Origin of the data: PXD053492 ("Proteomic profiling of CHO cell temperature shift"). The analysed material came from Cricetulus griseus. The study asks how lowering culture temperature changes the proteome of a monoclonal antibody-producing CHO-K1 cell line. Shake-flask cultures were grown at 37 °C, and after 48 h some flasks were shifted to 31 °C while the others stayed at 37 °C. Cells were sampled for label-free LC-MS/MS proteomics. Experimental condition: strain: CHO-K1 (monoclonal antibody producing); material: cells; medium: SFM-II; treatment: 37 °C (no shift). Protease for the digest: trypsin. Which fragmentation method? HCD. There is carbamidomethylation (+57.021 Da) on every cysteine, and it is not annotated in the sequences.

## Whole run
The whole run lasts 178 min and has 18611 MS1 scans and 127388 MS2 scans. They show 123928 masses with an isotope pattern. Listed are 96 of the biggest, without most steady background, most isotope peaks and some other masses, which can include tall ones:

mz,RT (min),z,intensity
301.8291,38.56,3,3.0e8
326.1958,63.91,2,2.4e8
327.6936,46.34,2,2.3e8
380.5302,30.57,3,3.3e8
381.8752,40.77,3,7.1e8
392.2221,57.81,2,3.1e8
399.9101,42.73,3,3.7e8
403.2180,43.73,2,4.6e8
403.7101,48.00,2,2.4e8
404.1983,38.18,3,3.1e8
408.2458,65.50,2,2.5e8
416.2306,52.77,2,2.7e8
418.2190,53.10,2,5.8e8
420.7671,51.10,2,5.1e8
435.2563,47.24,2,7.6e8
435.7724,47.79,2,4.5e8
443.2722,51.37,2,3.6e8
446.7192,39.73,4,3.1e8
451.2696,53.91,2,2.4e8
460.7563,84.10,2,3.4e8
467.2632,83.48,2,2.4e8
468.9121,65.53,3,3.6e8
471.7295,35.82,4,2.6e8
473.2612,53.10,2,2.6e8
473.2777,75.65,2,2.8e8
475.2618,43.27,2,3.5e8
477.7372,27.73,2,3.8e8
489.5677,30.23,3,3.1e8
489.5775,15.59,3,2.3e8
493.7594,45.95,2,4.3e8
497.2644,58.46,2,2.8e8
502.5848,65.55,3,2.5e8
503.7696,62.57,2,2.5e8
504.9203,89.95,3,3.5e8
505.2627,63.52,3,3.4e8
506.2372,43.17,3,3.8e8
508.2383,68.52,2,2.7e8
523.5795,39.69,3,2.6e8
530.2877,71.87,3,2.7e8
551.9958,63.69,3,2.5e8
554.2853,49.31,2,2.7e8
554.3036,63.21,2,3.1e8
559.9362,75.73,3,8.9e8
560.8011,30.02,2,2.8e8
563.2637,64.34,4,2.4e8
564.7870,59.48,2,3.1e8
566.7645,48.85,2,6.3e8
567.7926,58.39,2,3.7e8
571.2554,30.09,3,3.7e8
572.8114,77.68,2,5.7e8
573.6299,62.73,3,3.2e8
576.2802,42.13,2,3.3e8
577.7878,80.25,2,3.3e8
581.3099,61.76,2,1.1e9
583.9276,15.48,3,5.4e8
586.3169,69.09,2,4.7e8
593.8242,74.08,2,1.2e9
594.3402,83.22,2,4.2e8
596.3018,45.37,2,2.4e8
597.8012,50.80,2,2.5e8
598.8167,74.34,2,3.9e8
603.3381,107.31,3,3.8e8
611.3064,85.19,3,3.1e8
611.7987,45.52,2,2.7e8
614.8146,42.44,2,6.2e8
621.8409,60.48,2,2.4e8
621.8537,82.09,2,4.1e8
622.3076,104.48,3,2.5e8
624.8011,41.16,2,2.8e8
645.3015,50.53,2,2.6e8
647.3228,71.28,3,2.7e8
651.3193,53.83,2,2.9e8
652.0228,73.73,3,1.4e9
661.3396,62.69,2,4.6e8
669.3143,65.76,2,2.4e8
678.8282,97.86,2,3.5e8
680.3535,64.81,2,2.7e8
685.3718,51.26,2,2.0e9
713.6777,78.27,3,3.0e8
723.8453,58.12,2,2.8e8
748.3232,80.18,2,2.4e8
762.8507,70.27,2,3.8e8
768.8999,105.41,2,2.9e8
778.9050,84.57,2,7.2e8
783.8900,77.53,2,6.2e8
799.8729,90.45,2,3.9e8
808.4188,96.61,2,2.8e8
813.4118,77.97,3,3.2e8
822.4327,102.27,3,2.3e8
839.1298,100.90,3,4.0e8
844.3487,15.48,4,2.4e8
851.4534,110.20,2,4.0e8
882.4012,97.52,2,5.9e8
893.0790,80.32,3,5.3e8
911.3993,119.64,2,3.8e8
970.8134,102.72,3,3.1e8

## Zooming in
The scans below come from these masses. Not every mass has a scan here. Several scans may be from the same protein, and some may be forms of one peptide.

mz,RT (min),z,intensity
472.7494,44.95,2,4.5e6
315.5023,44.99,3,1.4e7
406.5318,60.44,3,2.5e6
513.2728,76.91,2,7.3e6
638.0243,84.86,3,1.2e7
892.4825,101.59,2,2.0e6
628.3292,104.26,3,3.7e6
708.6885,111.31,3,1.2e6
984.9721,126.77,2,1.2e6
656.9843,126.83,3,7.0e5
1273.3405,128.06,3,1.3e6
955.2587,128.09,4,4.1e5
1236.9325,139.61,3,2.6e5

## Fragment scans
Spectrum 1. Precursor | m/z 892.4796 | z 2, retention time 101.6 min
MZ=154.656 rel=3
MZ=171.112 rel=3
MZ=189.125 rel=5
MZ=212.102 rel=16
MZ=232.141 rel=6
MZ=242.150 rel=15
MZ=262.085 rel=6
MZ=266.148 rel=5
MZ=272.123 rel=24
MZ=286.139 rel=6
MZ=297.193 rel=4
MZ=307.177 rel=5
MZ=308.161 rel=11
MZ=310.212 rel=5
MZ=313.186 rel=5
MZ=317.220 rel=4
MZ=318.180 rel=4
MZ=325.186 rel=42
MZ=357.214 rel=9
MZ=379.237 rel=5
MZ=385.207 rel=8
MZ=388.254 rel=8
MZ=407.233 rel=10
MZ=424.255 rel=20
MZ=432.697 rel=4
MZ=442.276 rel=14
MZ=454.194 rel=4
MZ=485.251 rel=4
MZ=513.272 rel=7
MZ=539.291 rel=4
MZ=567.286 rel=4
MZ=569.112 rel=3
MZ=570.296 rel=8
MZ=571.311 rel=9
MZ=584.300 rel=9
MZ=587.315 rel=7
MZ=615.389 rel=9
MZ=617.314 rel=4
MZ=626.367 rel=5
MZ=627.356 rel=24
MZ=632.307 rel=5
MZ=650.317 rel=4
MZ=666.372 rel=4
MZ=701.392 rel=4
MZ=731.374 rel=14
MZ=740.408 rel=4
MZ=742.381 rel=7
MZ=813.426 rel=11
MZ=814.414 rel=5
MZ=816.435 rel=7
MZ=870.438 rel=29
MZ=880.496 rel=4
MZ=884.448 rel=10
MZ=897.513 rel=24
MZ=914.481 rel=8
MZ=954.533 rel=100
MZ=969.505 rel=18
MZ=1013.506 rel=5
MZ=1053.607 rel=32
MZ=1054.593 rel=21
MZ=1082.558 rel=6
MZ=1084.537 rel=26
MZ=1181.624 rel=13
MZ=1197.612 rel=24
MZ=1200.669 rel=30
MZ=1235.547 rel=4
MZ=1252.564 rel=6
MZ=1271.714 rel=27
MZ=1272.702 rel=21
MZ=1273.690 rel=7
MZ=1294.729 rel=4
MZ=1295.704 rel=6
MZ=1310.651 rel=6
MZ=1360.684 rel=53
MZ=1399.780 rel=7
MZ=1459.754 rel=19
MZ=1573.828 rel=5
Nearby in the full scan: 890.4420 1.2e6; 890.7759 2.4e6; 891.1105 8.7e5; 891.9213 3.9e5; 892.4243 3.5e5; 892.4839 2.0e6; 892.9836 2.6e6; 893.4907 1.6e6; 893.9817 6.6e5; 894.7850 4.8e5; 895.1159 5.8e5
Fragment annotation: y3+ at 317.220 | y4+ at 388.254 | y7+ at 615.389 | y10+ at 897.513 | y11+ at 954.533 | y12+ at 1053.607 | y13+ at 1200.669 | y14+ at 1271.714 | y15+ at 1399.780 | b3+ at 272.123 | b4+ at 385.207 | b5+ at 513.272 | b6+ at 584.300 | b7+ at 731.374 | y10-NH3+ at 880.496 | b6-NH3+ at 567.286 | b8-NH3+ at 813.426 | b9-NH3+ at 870.438 | a4+ at 357.214 | internal GIA at 242.150 | internal GDL at 286.139 | internal LQA at 313.186 | internal AFV at 318.180
Interpretation: VGDLQAFVGPNAGGIAGLK, 0.90

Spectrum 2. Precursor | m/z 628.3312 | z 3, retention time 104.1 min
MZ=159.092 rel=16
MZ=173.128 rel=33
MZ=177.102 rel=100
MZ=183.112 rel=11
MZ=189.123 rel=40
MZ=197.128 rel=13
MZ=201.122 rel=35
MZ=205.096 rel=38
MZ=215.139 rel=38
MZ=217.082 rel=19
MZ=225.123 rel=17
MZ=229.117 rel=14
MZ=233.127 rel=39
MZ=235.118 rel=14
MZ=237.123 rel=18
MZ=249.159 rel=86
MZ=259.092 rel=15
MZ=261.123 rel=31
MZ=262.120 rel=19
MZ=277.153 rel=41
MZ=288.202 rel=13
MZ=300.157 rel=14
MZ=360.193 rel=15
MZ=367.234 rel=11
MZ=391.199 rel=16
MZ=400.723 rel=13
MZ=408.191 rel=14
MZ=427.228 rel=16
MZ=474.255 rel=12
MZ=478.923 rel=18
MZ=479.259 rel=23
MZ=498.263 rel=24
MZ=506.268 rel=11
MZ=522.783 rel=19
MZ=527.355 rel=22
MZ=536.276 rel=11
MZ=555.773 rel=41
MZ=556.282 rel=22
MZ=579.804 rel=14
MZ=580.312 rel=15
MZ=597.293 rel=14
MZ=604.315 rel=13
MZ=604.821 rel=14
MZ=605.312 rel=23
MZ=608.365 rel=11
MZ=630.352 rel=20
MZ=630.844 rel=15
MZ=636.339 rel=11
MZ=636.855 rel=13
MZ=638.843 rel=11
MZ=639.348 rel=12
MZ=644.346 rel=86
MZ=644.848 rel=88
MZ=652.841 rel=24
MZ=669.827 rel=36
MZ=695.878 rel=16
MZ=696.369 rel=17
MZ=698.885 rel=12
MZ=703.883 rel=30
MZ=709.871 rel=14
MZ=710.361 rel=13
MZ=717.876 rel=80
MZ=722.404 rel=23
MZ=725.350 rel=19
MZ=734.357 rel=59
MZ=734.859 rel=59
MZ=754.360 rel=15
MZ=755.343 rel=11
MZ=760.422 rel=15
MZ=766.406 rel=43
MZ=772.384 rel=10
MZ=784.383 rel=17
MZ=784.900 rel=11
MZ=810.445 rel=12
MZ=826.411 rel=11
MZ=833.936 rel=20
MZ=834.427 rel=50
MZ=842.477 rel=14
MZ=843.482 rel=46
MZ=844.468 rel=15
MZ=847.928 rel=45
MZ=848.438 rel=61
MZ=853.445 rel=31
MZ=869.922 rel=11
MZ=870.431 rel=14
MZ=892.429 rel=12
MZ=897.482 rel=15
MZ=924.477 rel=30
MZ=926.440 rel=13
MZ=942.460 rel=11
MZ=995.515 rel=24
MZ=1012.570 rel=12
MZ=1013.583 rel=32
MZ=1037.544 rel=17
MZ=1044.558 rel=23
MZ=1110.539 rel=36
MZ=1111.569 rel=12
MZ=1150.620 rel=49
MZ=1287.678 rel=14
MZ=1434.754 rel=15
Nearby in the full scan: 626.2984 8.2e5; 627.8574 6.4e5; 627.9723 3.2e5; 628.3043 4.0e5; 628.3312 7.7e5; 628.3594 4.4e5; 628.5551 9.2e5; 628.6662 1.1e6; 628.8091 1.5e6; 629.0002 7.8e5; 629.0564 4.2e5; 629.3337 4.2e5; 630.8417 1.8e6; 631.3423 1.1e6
Fragment annotation: y2+ at 189.123 | b2+ at 277.153 | b3+ at 391.199 | b6+ at 754.360 | b9+ at 1037.544 | b10+ at 1150.620 | b11+ at 1287.678 | b11++ at 644.346 | b12+ at 1434.754 | b12++ at 717.876 | b13++ at 766.406 | b14++ at 847.928 | b15++ at 897.482 | a2+ at 249.159 | internal EGL at 300.157 | internal PYV at 360.193 | internal FPY at 408.191 | b11++ isotope at 644.848
Interpretation: YLNPHEGLLLHFPYVA, 0.99

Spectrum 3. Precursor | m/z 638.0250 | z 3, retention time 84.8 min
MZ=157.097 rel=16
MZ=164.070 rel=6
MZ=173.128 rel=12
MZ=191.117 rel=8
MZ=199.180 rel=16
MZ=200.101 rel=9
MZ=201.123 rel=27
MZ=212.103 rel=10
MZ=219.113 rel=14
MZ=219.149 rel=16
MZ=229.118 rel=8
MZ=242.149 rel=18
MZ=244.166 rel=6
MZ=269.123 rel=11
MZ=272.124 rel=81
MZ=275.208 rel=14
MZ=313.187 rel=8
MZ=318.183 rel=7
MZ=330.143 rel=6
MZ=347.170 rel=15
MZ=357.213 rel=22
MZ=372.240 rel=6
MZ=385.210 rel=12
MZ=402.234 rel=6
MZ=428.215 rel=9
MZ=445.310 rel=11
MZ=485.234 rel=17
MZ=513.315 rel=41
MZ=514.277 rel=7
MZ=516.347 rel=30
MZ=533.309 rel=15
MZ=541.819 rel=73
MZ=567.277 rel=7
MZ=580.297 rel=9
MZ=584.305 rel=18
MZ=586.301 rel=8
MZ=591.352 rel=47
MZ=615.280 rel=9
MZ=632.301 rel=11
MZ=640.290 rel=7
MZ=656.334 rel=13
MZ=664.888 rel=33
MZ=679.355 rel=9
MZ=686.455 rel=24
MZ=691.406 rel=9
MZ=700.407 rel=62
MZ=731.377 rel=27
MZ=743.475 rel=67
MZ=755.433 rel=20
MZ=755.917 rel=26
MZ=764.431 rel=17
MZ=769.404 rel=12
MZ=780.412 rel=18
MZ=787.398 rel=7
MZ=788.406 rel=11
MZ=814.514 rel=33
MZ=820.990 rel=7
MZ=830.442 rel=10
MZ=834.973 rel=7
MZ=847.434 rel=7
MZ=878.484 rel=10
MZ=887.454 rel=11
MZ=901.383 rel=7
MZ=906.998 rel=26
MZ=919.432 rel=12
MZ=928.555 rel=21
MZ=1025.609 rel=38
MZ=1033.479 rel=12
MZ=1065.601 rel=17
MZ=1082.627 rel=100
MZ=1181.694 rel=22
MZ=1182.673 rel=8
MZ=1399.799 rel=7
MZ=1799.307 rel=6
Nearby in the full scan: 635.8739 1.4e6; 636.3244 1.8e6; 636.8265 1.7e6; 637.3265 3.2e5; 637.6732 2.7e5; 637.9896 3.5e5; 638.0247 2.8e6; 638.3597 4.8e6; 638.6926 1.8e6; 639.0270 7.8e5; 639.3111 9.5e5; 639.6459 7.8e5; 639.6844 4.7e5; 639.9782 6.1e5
Relative to scan 1, this peptide measures about 128.11 Da heavier. Shared peaks include that scan's b3+, b4+, b6+ and b7+. Shifted by that mass: that scan's y10+ to 1025.609 (y11+ here), y11+ to 1082.627 (y12+ here), y12+ to 1181.694 (y13+ here), y14+ to 1399.799 (y15+ here).
Fragment annotation: y2+ at 275.208 | y4+ at 445.310 | y5+ at 516.347 | y7+ at 686.455 | y8+ at 743.475 | y8++ at 372.240 | y9+ at 814.514 | y10+ at 928.555 | y11+ at 1025.609 | y11++ at 513.315 | y12+ at 1082.627 | y12++ at 541.819 | y13+ at 1181.694 | y13++ at 591.352 | y14++ at 664.888 | y15+ at 1399.799 | y15++ at 700.407 | y16++ at 764.431 | y17++ at 820.990 | y18++ at 878.484 | y19++ at 906.998 | b2+ at 157.097 | b3+ at 272.124 | b4+ at 385.210 | b6+ at 584.305 | b7+ at 731.377 | b8+ at 830.442 | b9+ at 887.454 | y12-NH3+ at 1065.601 | y12-NH3++ at 533.309 | y16-NH3++ at 755.917 | b6-NH3+ at 567.277 | a4+ at 357.213 | internal AF-CO at 191.117 | internal QA at 200.101 | internal DL-CO at 201.123 | internal PN at 212.103 | internal AF at 219.113 | internal DL at 229.118 | internal LQ at 242.149 | internal GPN at 269.123 | internal LQA at 313.187 | internal AFV at 318.183 | internal QAF at 347.170 | internal DLQA at 428.215
Interpretation: VGDLQAFVGPNAGGIAGLKK, 0.99

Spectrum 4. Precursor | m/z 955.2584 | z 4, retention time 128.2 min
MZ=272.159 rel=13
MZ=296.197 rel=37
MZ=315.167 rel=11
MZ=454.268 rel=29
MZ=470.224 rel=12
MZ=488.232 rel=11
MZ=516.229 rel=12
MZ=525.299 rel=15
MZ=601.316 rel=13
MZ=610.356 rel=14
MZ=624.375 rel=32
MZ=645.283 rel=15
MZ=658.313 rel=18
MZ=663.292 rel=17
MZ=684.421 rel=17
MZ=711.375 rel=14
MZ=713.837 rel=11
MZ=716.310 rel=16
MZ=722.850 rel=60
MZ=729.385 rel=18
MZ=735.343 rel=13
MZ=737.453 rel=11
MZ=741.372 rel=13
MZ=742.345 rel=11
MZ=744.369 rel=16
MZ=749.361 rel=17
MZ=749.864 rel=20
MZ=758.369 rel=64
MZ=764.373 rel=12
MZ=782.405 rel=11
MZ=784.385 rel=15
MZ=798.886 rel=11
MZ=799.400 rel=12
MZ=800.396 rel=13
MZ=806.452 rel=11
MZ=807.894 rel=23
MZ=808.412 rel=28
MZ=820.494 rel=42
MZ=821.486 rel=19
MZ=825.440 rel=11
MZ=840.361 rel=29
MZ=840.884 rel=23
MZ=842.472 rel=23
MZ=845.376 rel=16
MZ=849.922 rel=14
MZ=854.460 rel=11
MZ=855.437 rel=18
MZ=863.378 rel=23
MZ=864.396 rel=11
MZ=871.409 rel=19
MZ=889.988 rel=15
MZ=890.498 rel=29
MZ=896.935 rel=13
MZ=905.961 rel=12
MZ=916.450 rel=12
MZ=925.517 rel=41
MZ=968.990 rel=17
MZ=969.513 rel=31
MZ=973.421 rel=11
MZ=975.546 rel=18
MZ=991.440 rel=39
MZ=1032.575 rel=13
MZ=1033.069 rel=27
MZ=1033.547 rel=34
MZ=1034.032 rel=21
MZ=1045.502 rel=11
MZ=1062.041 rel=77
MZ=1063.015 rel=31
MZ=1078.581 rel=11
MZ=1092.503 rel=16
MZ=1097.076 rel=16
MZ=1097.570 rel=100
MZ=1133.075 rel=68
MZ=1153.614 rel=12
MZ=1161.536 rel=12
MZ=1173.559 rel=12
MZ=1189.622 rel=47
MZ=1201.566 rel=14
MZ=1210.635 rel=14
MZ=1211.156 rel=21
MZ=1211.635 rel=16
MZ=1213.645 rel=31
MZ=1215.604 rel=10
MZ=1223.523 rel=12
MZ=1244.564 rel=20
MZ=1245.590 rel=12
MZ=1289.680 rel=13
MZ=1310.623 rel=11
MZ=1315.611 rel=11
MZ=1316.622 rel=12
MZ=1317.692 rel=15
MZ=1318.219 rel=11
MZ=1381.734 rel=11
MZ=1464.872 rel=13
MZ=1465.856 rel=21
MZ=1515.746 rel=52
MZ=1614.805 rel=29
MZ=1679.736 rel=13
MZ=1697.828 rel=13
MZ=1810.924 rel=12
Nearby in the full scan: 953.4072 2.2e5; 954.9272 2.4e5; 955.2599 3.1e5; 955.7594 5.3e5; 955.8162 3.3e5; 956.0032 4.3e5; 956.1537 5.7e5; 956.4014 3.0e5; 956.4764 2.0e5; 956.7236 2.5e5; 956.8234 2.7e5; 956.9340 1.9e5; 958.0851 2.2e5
Fragment annotation: y6+ at 684.421 | y13+ at 1464.872 | y15++ at 854.460 | y16++ at 889.988 | y17++ at 925.517 | y20++ at 1097.076 | y21++ at 1153.614 | y22++ at 1210.635 | b7+ at 729.385 | b8+ at 842.472 | b7-H2O+ at 711.375 | b8-NH3+ at 825.440
Interpretation: SFQGPVLIGSAQGGVNIEDVAAENPEAILKEPVDIIK, 0.90

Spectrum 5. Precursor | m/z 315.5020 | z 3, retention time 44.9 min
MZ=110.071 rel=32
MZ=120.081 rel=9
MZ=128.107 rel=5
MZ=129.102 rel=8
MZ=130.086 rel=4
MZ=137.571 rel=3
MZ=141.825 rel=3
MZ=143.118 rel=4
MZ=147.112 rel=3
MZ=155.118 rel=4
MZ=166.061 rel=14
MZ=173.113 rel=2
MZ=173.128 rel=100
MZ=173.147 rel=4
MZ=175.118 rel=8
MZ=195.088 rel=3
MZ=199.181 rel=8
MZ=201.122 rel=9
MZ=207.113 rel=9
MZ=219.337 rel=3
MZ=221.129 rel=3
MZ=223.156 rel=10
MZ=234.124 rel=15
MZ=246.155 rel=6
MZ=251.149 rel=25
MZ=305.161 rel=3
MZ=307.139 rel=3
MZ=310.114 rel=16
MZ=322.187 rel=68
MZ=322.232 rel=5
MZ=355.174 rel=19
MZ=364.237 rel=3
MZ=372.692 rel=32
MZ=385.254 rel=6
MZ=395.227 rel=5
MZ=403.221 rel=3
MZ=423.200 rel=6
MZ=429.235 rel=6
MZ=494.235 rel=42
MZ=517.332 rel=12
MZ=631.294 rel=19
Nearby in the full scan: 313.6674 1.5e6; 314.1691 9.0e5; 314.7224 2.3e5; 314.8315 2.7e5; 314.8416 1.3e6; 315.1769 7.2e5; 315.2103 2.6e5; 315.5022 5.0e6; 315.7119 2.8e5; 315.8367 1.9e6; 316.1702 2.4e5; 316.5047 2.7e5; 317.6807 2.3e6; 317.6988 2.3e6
Fragment annotation: y1+ at 175.118 | y2+ at 322.187 | y4+ at 494.235 | y5+ at 631.294 | y6++ at 372.692 | y7++ at 429.235 | b2+ at 201.122 | y2-NH3+ at 305.161 | a2+ at 173.128 | internal HG at 195.088 | internal LH-CO at 223.156 | internal LH at 251.149 | internal HGD at 310.114 | internal LHGD at 423.200 | immonium H at 110.071 | immonium F at 120.081
Interpretation: SLLHGDFR, 0.99

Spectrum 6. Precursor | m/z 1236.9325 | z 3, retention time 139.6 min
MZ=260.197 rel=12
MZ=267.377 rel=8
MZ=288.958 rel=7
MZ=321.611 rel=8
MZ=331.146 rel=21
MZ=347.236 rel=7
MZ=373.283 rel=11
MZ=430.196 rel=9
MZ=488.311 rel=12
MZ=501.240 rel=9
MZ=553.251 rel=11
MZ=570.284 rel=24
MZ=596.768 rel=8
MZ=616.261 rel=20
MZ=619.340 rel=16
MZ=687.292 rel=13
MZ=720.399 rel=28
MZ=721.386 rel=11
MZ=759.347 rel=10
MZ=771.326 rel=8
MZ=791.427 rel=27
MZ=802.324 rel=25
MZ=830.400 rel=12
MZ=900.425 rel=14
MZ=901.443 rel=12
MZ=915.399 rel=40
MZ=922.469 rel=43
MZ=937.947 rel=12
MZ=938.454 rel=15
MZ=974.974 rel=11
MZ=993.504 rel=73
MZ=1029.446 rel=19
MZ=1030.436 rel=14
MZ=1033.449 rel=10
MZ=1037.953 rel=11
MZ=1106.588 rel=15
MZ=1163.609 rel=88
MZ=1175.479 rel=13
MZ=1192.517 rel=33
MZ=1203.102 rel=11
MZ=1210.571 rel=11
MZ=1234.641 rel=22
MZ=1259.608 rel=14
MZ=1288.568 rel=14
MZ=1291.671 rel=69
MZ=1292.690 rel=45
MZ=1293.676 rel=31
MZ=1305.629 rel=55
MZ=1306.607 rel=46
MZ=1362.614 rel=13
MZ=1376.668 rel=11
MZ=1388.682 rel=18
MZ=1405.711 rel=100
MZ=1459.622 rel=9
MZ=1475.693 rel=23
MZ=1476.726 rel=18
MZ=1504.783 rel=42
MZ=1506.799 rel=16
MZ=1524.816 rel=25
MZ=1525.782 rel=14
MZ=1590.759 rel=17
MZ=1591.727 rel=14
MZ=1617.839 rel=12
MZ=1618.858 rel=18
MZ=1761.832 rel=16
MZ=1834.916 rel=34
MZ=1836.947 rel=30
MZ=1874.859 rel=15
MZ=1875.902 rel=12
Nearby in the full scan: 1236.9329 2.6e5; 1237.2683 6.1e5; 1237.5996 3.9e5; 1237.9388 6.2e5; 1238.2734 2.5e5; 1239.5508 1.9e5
Fragment annotation: y2+ at 260.197 | y3+ at 373.283 | y4+ at 488.311 | y5+ at 619.340 | y6+ at 720.399 | y7+ at 791.427 | y8+ at 922.469 | y9+ at 993.504 | y10+ at 1106.588 | y11+ at 1163.609 | y12+ at 1234.641 | y13+ at 1291.671 | y14+ at 1405.711 | y15+ at 1504.783 | y16+ at 1617.839 | y18+ at 1834.916 | b4+ at 430.196 | b5+ at 501.240 | b6+ at 616.261 | b7+ at 687.292 | b8+ at 802.324 | b9+ at 915.399 | b10+ at 1029.446 | b11+ at 1192.517 | b11++ at 596.768 | b13+ at 1362.614 | b14+ at 1475.693 | b15+ at 1590.759 | b18+ at 1874.859 | b18++ at 937.947 | y14-NH3+ at 1388.682 | b11-NH3+ at 1175.479 | b12-NH3+ at 1288.568 | b20-NH3++ at 1037.953 | internal IGC at 331.146 | b18++ isotope at 938.454
Interpretation: DKDAADADINYIGLDGNIGCLVNGAGLAMATMDIIK, 0.99

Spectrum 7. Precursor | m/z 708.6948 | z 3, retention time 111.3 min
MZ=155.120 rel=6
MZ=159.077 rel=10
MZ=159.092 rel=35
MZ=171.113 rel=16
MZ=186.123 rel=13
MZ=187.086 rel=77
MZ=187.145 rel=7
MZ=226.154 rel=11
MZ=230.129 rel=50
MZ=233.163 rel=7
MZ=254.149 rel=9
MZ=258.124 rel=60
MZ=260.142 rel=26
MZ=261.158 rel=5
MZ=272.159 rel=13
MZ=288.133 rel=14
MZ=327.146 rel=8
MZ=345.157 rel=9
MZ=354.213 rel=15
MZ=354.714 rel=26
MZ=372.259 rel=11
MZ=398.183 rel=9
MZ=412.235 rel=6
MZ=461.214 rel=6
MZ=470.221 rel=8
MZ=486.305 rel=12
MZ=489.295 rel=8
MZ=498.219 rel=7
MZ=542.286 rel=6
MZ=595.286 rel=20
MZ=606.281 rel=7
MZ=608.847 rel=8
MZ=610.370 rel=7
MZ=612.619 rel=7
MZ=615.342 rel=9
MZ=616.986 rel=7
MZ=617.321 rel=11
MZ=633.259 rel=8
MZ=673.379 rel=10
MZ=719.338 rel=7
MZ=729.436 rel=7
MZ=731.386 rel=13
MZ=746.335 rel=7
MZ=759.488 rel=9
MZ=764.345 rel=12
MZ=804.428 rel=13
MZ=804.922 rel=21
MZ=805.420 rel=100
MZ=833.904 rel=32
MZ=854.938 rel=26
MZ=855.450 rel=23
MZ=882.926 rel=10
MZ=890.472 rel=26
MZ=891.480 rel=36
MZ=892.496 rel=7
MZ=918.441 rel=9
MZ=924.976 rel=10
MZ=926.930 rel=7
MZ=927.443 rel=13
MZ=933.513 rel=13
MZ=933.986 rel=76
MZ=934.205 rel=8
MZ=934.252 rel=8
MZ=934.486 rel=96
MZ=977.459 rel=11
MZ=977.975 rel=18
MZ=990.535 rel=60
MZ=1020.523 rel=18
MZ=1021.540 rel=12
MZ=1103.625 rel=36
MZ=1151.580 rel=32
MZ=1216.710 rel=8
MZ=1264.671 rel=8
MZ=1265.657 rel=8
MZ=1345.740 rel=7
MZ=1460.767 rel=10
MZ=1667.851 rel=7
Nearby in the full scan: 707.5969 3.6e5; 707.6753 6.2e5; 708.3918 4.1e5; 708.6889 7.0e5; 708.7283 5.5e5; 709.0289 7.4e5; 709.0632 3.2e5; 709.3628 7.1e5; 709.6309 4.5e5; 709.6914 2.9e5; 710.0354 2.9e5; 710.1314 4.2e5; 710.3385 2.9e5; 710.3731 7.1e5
Fragment annotation: y5+ at 595.286 | y7+ at 805.420 | y8+ at 933.513 | y9+ at 990.535 | y10+ at 1103.625 | y11+ at 1216.710 | y11++ at 608.847 | y12+ at 1345.740 | y12++ at 673.379 | y13+ at 1460.767 | y14++ at 804.428 | y15++ at 854.938 | y16++ at 890.472 | y17++ at 933.986 | b2+ at 258.124 | b3+ at 345.157 | y17-H2O++ at 924.976 | b3-H2O+ at 327.146 | b4-H2O+ at 398.183 | a2+ at 230.129 | internal SA at 159.077 | internal GK at 186.123 | internal KP at 226.154 | immonium W at 159.092 | y14++ isotope at 804.922 | y17++ isotope at 934.486
Interpretation: AWSATFDELIGKPIGEFSR, 0.99
Apparently also in the isolation window: GITWGEDTLMEYLENPKK/3 at m/z 708.68, with b2+ at 171.113 | b3+ at 272.159 | y3+ at 372.259 | y4+ at 486.305 | y9+ at 1151.580

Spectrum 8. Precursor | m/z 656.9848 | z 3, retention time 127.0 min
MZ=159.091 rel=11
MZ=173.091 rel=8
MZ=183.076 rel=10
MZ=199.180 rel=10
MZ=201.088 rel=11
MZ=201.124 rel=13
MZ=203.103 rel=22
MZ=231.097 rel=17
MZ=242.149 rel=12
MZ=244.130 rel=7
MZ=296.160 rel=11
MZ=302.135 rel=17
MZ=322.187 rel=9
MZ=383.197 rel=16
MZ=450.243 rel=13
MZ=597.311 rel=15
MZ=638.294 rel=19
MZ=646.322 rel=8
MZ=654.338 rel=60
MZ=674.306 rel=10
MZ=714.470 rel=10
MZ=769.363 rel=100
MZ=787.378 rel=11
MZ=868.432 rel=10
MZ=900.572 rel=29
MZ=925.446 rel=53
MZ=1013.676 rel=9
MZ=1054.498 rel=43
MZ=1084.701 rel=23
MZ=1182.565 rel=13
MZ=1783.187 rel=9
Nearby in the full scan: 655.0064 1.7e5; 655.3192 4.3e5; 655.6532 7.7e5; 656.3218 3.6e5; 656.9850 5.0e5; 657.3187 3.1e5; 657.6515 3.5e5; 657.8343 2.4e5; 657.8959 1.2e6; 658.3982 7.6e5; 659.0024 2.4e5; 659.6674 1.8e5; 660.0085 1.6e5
Fragment annotation: y2+ at 322.187 | y3+ at 450.243 | y4+ at 597.311 | y5+ at 654.338 | y6+ at 769.363 | y7+ at 868.432 | y8+ at 925.446 | y9+ at 1054.498 | y10+ at 1182.565 | b2+ at 201.088 | b6+ at 674.306 | b2-H2O+ at 183.076 | b3-H2O+ at 296.160 | b4-H2O+ at 383.197 | a2+ at 173.091 | a6+ at 646.322 | internal LS at 201.124 | internal LQ at 242.149 | immonium W at 159.091
Interpretation: EALSSWLQEGVDGFQFR, 0.99

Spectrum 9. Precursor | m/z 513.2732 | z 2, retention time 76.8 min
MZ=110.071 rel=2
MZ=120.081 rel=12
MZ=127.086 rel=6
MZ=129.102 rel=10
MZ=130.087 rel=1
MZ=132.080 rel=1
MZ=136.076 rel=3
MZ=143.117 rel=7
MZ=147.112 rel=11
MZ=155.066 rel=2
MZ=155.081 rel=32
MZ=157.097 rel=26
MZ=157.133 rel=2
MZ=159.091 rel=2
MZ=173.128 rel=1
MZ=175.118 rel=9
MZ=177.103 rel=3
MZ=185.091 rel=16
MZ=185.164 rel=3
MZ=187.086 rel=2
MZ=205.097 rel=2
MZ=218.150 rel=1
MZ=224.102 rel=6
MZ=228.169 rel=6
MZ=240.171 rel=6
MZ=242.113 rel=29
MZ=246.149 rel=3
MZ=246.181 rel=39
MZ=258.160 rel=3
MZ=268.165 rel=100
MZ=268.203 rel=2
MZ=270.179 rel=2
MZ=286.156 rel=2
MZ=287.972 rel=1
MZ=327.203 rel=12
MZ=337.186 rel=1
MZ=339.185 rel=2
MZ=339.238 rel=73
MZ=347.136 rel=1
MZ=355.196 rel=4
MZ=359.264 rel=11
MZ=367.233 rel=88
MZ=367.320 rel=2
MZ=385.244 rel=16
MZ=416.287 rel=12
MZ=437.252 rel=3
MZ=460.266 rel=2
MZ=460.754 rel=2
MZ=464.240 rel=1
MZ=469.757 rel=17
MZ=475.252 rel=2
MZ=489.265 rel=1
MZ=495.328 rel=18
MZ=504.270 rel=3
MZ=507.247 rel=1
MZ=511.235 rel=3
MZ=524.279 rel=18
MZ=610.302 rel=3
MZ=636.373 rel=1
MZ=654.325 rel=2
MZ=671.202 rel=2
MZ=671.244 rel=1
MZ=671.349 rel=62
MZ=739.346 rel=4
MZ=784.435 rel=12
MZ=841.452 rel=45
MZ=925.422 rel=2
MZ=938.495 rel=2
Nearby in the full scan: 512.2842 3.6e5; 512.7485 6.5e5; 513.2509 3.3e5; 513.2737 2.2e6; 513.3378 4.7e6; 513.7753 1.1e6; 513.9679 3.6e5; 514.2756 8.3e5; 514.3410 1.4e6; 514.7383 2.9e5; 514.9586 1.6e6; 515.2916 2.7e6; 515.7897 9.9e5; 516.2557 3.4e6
Fragment annotation: y1+ at 175.118 | y3+ at 437.252 | y4+ at 524.279 | y5+ at 671.349 | y6+ at 784.435 | y7+ at 841.452 | y8++ at 469.757 | b2+ at 185.091 | b3+ at 242.113 | b4+ at 355.196 | y5-NH3+ at 654.325 | y8-H2O++ at 460.754 | b3-H2O+ at 224.102 | b4-H2O+ at 337.186 | a2+ at 157.097 | a4+ at 327.203 | precursor-H2O++ at 504.270 | internal PGI at 268.165 | immonium F at 120.081 | immonium Y at 136.076
Interpretation: SPGIFSYVR, 0.99

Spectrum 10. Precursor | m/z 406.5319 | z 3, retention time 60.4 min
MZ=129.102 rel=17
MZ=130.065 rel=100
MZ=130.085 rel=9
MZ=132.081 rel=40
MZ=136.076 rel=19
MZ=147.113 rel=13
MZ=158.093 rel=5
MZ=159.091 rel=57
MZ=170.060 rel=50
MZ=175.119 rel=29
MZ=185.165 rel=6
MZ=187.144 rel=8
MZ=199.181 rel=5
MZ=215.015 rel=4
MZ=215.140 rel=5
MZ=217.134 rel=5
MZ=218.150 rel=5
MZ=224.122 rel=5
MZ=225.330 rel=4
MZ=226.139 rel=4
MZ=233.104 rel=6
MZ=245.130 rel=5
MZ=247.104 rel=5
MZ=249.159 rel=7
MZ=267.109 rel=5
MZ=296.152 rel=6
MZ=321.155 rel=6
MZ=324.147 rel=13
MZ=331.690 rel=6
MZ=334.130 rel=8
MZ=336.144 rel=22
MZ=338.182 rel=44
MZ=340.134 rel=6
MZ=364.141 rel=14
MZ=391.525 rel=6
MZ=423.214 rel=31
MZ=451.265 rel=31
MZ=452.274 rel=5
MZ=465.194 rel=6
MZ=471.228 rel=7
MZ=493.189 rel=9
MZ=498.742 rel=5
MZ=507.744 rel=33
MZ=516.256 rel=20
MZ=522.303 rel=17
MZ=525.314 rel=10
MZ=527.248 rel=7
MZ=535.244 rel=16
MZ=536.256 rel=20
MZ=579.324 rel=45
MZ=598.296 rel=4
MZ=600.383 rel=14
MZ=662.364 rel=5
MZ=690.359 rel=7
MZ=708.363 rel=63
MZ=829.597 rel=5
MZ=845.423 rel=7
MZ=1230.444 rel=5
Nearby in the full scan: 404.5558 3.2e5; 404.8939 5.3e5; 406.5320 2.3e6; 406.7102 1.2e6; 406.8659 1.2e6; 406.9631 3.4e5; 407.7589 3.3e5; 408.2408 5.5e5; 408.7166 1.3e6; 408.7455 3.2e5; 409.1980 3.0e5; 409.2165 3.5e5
Fragment annotation: y1+ at 175.119 | y2+ at 338.182 | y3+ at 451.265 | y3++ at 226.139 | y4+ at 522.303 | y5+ at 579.324 | y6+ at 708.363 | y7+ at 845.423 | y7++ at 423.214 | y8++ at 516.256 | y1-NH3+ at 158.093 | y2-NH3+ at 321.155 | y6-H2O+ at 690.359 | y8-NH3++ at 507.744 | internal HE at 267.109 | internal WH-CO at 296.152 | internal WH at 324.147 | immonium Y at 136.076 | immonium W at 159.091
Interpretation: WWHEGALYR, 0.99

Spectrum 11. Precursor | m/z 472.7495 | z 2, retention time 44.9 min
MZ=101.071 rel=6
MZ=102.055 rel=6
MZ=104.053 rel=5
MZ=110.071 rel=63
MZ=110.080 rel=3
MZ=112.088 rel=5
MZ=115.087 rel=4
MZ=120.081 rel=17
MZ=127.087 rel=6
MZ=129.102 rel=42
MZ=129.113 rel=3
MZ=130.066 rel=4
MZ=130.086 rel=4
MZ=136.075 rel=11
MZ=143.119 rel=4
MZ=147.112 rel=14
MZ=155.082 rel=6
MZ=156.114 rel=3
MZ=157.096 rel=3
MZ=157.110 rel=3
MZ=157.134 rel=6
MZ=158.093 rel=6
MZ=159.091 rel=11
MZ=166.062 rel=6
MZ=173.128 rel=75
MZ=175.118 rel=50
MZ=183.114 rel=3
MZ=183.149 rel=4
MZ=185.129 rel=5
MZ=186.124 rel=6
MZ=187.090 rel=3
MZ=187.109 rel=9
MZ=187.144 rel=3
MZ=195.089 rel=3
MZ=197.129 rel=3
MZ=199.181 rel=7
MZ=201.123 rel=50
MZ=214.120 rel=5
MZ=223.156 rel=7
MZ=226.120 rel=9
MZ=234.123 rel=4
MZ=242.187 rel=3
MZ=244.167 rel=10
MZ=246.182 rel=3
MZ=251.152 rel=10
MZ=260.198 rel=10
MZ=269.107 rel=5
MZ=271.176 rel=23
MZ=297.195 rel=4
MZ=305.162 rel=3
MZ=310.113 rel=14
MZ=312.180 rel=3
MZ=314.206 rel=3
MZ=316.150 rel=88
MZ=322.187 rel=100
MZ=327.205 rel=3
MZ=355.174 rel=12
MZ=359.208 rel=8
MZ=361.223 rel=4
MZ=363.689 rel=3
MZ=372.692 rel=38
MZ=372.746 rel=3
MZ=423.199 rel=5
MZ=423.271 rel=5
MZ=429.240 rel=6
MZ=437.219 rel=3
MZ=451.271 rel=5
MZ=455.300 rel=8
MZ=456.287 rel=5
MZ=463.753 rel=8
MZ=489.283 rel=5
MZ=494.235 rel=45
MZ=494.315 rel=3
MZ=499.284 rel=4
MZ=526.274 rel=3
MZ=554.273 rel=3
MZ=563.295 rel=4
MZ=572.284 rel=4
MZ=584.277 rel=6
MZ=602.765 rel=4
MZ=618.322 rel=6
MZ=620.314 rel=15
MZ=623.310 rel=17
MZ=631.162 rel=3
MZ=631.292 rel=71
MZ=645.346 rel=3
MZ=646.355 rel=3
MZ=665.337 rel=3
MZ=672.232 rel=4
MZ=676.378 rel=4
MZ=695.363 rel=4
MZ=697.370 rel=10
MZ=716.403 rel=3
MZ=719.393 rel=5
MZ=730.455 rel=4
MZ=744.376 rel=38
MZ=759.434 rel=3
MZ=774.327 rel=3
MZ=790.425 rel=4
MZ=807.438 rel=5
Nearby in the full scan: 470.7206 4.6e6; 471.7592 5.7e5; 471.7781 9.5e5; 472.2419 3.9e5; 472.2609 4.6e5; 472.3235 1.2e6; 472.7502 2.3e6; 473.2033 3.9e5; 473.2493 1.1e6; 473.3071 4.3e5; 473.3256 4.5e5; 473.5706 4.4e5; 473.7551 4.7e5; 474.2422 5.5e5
The same neutral mass as scan 5, in a different charge state and at about the same time. Shared peaks include that scan's b2+, y1+, y2+, y4+, y5+, y6++ and y7++.
Fragment annotation: y1+ at 175.118 | y2+ at 322.187 | y3+ at 437.219 | y4+ at 494.235 | y5+ at 631.292 | y5++ at 316.150 | y6+ at 744.376 | y6++ at 372.692 | y7++ at 429.240 | b2+ at 201.123 | b3+ at 314.206 | b4+ at 451.271 | b6+ at 623.310 | y1-H2O+ at 157.110 | y1-NH3+ at 158.093 | y2-NH3+ at 305.162 | y6-H2O++ at 363.689 | b2-H2O+ at 183.114 | a2+ at 173.128 | a4+ at 423.271 | internal HG at 195.089 | internal LH-CO at 223.156 | internal LH at 251.152 | internal HGD at 310.113 | internal LHGD at 423.199 | immonium H at 110.071 | immonium R-NH3 at 112.088 | immonium F at 120.081 | immonium R at 129.113
Interpretation: SLLHGDFR, 0.99

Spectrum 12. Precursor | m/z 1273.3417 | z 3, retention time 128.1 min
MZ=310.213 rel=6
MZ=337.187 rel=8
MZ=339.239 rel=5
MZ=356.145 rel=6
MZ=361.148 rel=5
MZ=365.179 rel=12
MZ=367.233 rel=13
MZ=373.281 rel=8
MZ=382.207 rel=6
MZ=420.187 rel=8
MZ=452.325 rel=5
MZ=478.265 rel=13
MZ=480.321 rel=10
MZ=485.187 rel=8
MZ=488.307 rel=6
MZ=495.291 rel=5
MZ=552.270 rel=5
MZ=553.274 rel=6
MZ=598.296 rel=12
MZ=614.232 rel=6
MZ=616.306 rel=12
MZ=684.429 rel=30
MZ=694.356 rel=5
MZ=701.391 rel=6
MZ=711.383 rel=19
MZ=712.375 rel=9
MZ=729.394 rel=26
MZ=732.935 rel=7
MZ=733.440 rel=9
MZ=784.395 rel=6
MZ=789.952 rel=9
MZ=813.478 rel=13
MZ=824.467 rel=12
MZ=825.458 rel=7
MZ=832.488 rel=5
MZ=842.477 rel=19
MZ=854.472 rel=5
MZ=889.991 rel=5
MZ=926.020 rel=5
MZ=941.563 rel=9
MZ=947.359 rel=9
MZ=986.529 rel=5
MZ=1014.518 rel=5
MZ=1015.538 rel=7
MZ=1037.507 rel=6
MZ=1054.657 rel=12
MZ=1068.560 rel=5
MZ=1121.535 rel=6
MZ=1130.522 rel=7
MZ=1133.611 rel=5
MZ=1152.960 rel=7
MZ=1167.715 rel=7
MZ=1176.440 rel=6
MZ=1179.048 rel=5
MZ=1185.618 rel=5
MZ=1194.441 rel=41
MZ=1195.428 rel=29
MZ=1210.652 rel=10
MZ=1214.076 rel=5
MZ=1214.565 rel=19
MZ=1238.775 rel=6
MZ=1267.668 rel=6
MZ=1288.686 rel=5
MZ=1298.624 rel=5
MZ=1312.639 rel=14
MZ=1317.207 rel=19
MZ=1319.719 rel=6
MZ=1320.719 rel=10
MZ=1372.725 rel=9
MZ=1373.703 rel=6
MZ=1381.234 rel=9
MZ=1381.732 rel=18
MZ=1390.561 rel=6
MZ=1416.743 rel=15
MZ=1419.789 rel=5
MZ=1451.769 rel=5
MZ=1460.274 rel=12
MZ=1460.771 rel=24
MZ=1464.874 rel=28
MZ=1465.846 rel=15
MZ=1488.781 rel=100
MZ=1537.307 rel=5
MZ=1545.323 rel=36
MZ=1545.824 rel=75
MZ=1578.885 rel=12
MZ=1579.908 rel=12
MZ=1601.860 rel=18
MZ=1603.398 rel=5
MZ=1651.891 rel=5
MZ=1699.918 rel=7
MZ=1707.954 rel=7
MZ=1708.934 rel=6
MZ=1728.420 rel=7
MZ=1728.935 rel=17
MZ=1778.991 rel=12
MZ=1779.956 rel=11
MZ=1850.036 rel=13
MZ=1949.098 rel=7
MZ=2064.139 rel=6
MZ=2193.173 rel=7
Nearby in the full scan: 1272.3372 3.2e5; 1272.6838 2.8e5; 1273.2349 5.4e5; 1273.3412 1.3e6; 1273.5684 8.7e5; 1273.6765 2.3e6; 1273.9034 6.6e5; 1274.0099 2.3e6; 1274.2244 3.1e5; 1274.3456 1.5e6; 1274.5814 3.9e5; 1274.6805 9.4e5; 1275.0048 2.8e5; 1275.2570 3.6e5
The same neutral mass as scan 4, in a different charge state and at about the same time. The peaks in common include scan 4's b7+, b8+, y6+, y13+, y15++, y16++ and y22++.
Fragment annotation: y3+ at 373.281 | y4+ at 488.307 | y6+ at 684.429 | y7+ at 813.478 | y8+ at 941.563 | y9+ at 1054.657 | y10+ at 1167.715 | y11+ at 1238.775 | y13+ at 1464.874 | y13++ at 732.935 | y14+ at 1578.885 | y14++ at 789.952 | y15+ at 1707.954 | y15++ at 854.472 | y16+ at 1778.991 | y16++ at 889.991 | y17+ at 1850.036 | y18+ at 1949.098 | y19+ at 2064.139 | y20+ at 2193.173 | y22++ at 1210.652 | y24++ at 1288.686 | y25++ at 1317.207 | y26++ at 1381.234 | y27++ at 1416.743 | y28++ at 1460.274 | y29++ at 1488.781 | y30++ at 1545.323 | y31++ at 1601.860 | y33++ at 1699.918 | y34++ at 1728.420 | b4+ at 420.187 | b6+ at 616.306 | b7+ at 729.394 | b8+ at 842.477 | b10+ at 986.529 | b12+ at 1185.618 | y26-NH3++ at 1372.725 | y28-NH3++ at 1451.769 | b6-H2O+ at 598.296 | b7-H2O+ at 711.383 | b7-NH3+ at 712.375 | b8-H2O+ at 824.467 | b8-NH3+ at 825.458 | b15-NH3+ at 1381.732 | precursor-NH3+++ at 1267.668 | internal PVL at 310.213 | internal GPVL at 367.233 | internal QGPV at 382.207 | internal PVLIG at 480.321 | y13++ isotope at 733.440 | y28++ isotope at 1460.771 | y30++ isotope at 1545.824 | y34++ isotope at 1728.935
Interpretation: SFQGPVLIGSAQGGVNIEDVAAENPEAILKEPVDIIK, 0.99

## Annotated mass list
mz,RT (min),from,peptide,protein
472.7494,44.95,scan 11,SLLHGDFR,Amino acid transporter heavy chain SLC3A2 (A0A8C2QQ95)
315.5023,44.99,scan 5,SLLHGDFR,Amino acid transporter heavy chain SLC3A2 (A0A8C2QQ95)
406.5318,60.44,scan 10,WWHEGALYR,Amino acid transporter heavy chain SLC3A2 (A0A8C2QQ95)
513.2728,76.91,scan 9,SPGIFSYVR,Amino acid transporter heavy chain SLC3A2 (A0A8C2QQ95)
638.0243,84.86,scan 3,VGDLQAFVGPNAGGIAGLKK,Amino acid transporter heavy chain SLC3A2 (A0A8C2QQ95)
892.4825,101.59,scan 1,VGDLQAFVGPNAGGIAGLK,Amino acid transporter heavy chain SLC3A2 (A0A8C2QQ95)
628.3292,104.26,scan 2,YLNPHEGLLLHFPYVA,Amino acid transporter heavy chain SLC3A2 (A0A8C2QQ95)
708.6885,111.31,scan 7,AWSATFDELIGKPIGEFSR,Slc7a1
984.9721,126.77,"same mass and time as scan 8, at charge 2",EALSSWLQEGVDGFQFR,Amino acid transporter heavy chain SLC3A2 (A0A8C2QQ95)
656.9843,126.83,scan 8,EALSSWLQEGVDGFQFR,Amino acid transporter heavy chain SLC3A2 (A0A8C2QQ95)
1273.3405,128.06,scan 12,SFQGPVLIGSAQGGVNIEDVAAENPEAILKEPVDIIK,Sucla2
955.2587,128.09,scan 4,SFQGPVLIGSAQGGVNIEDVAAENPEAILKEPVDIIK,Sucla2
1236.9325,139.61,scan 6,DKDAADADINYIGLDGNIGCLVNGAGLAMATMDIIK,Sucla2

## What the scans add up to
- Scans 1, 2, 3, 5, 8, 9, 10 and 11: 7 peptides of Amino acid transporter heavy chain SLC3A2 (A0A8C2QQ95). These scans cover residues 152-180, 267-283, 474-481, 486-494 and 557-572 of its 572 residues.
- Scans 4, 6 and 12: 2 peptides of Succinate--CoA ligase [ADP-forming] subunit beta, mitochondrial (Sucla2, A0A3L7GQL3). These scans cover residues 176-212 and 301-336 of its 463 residues.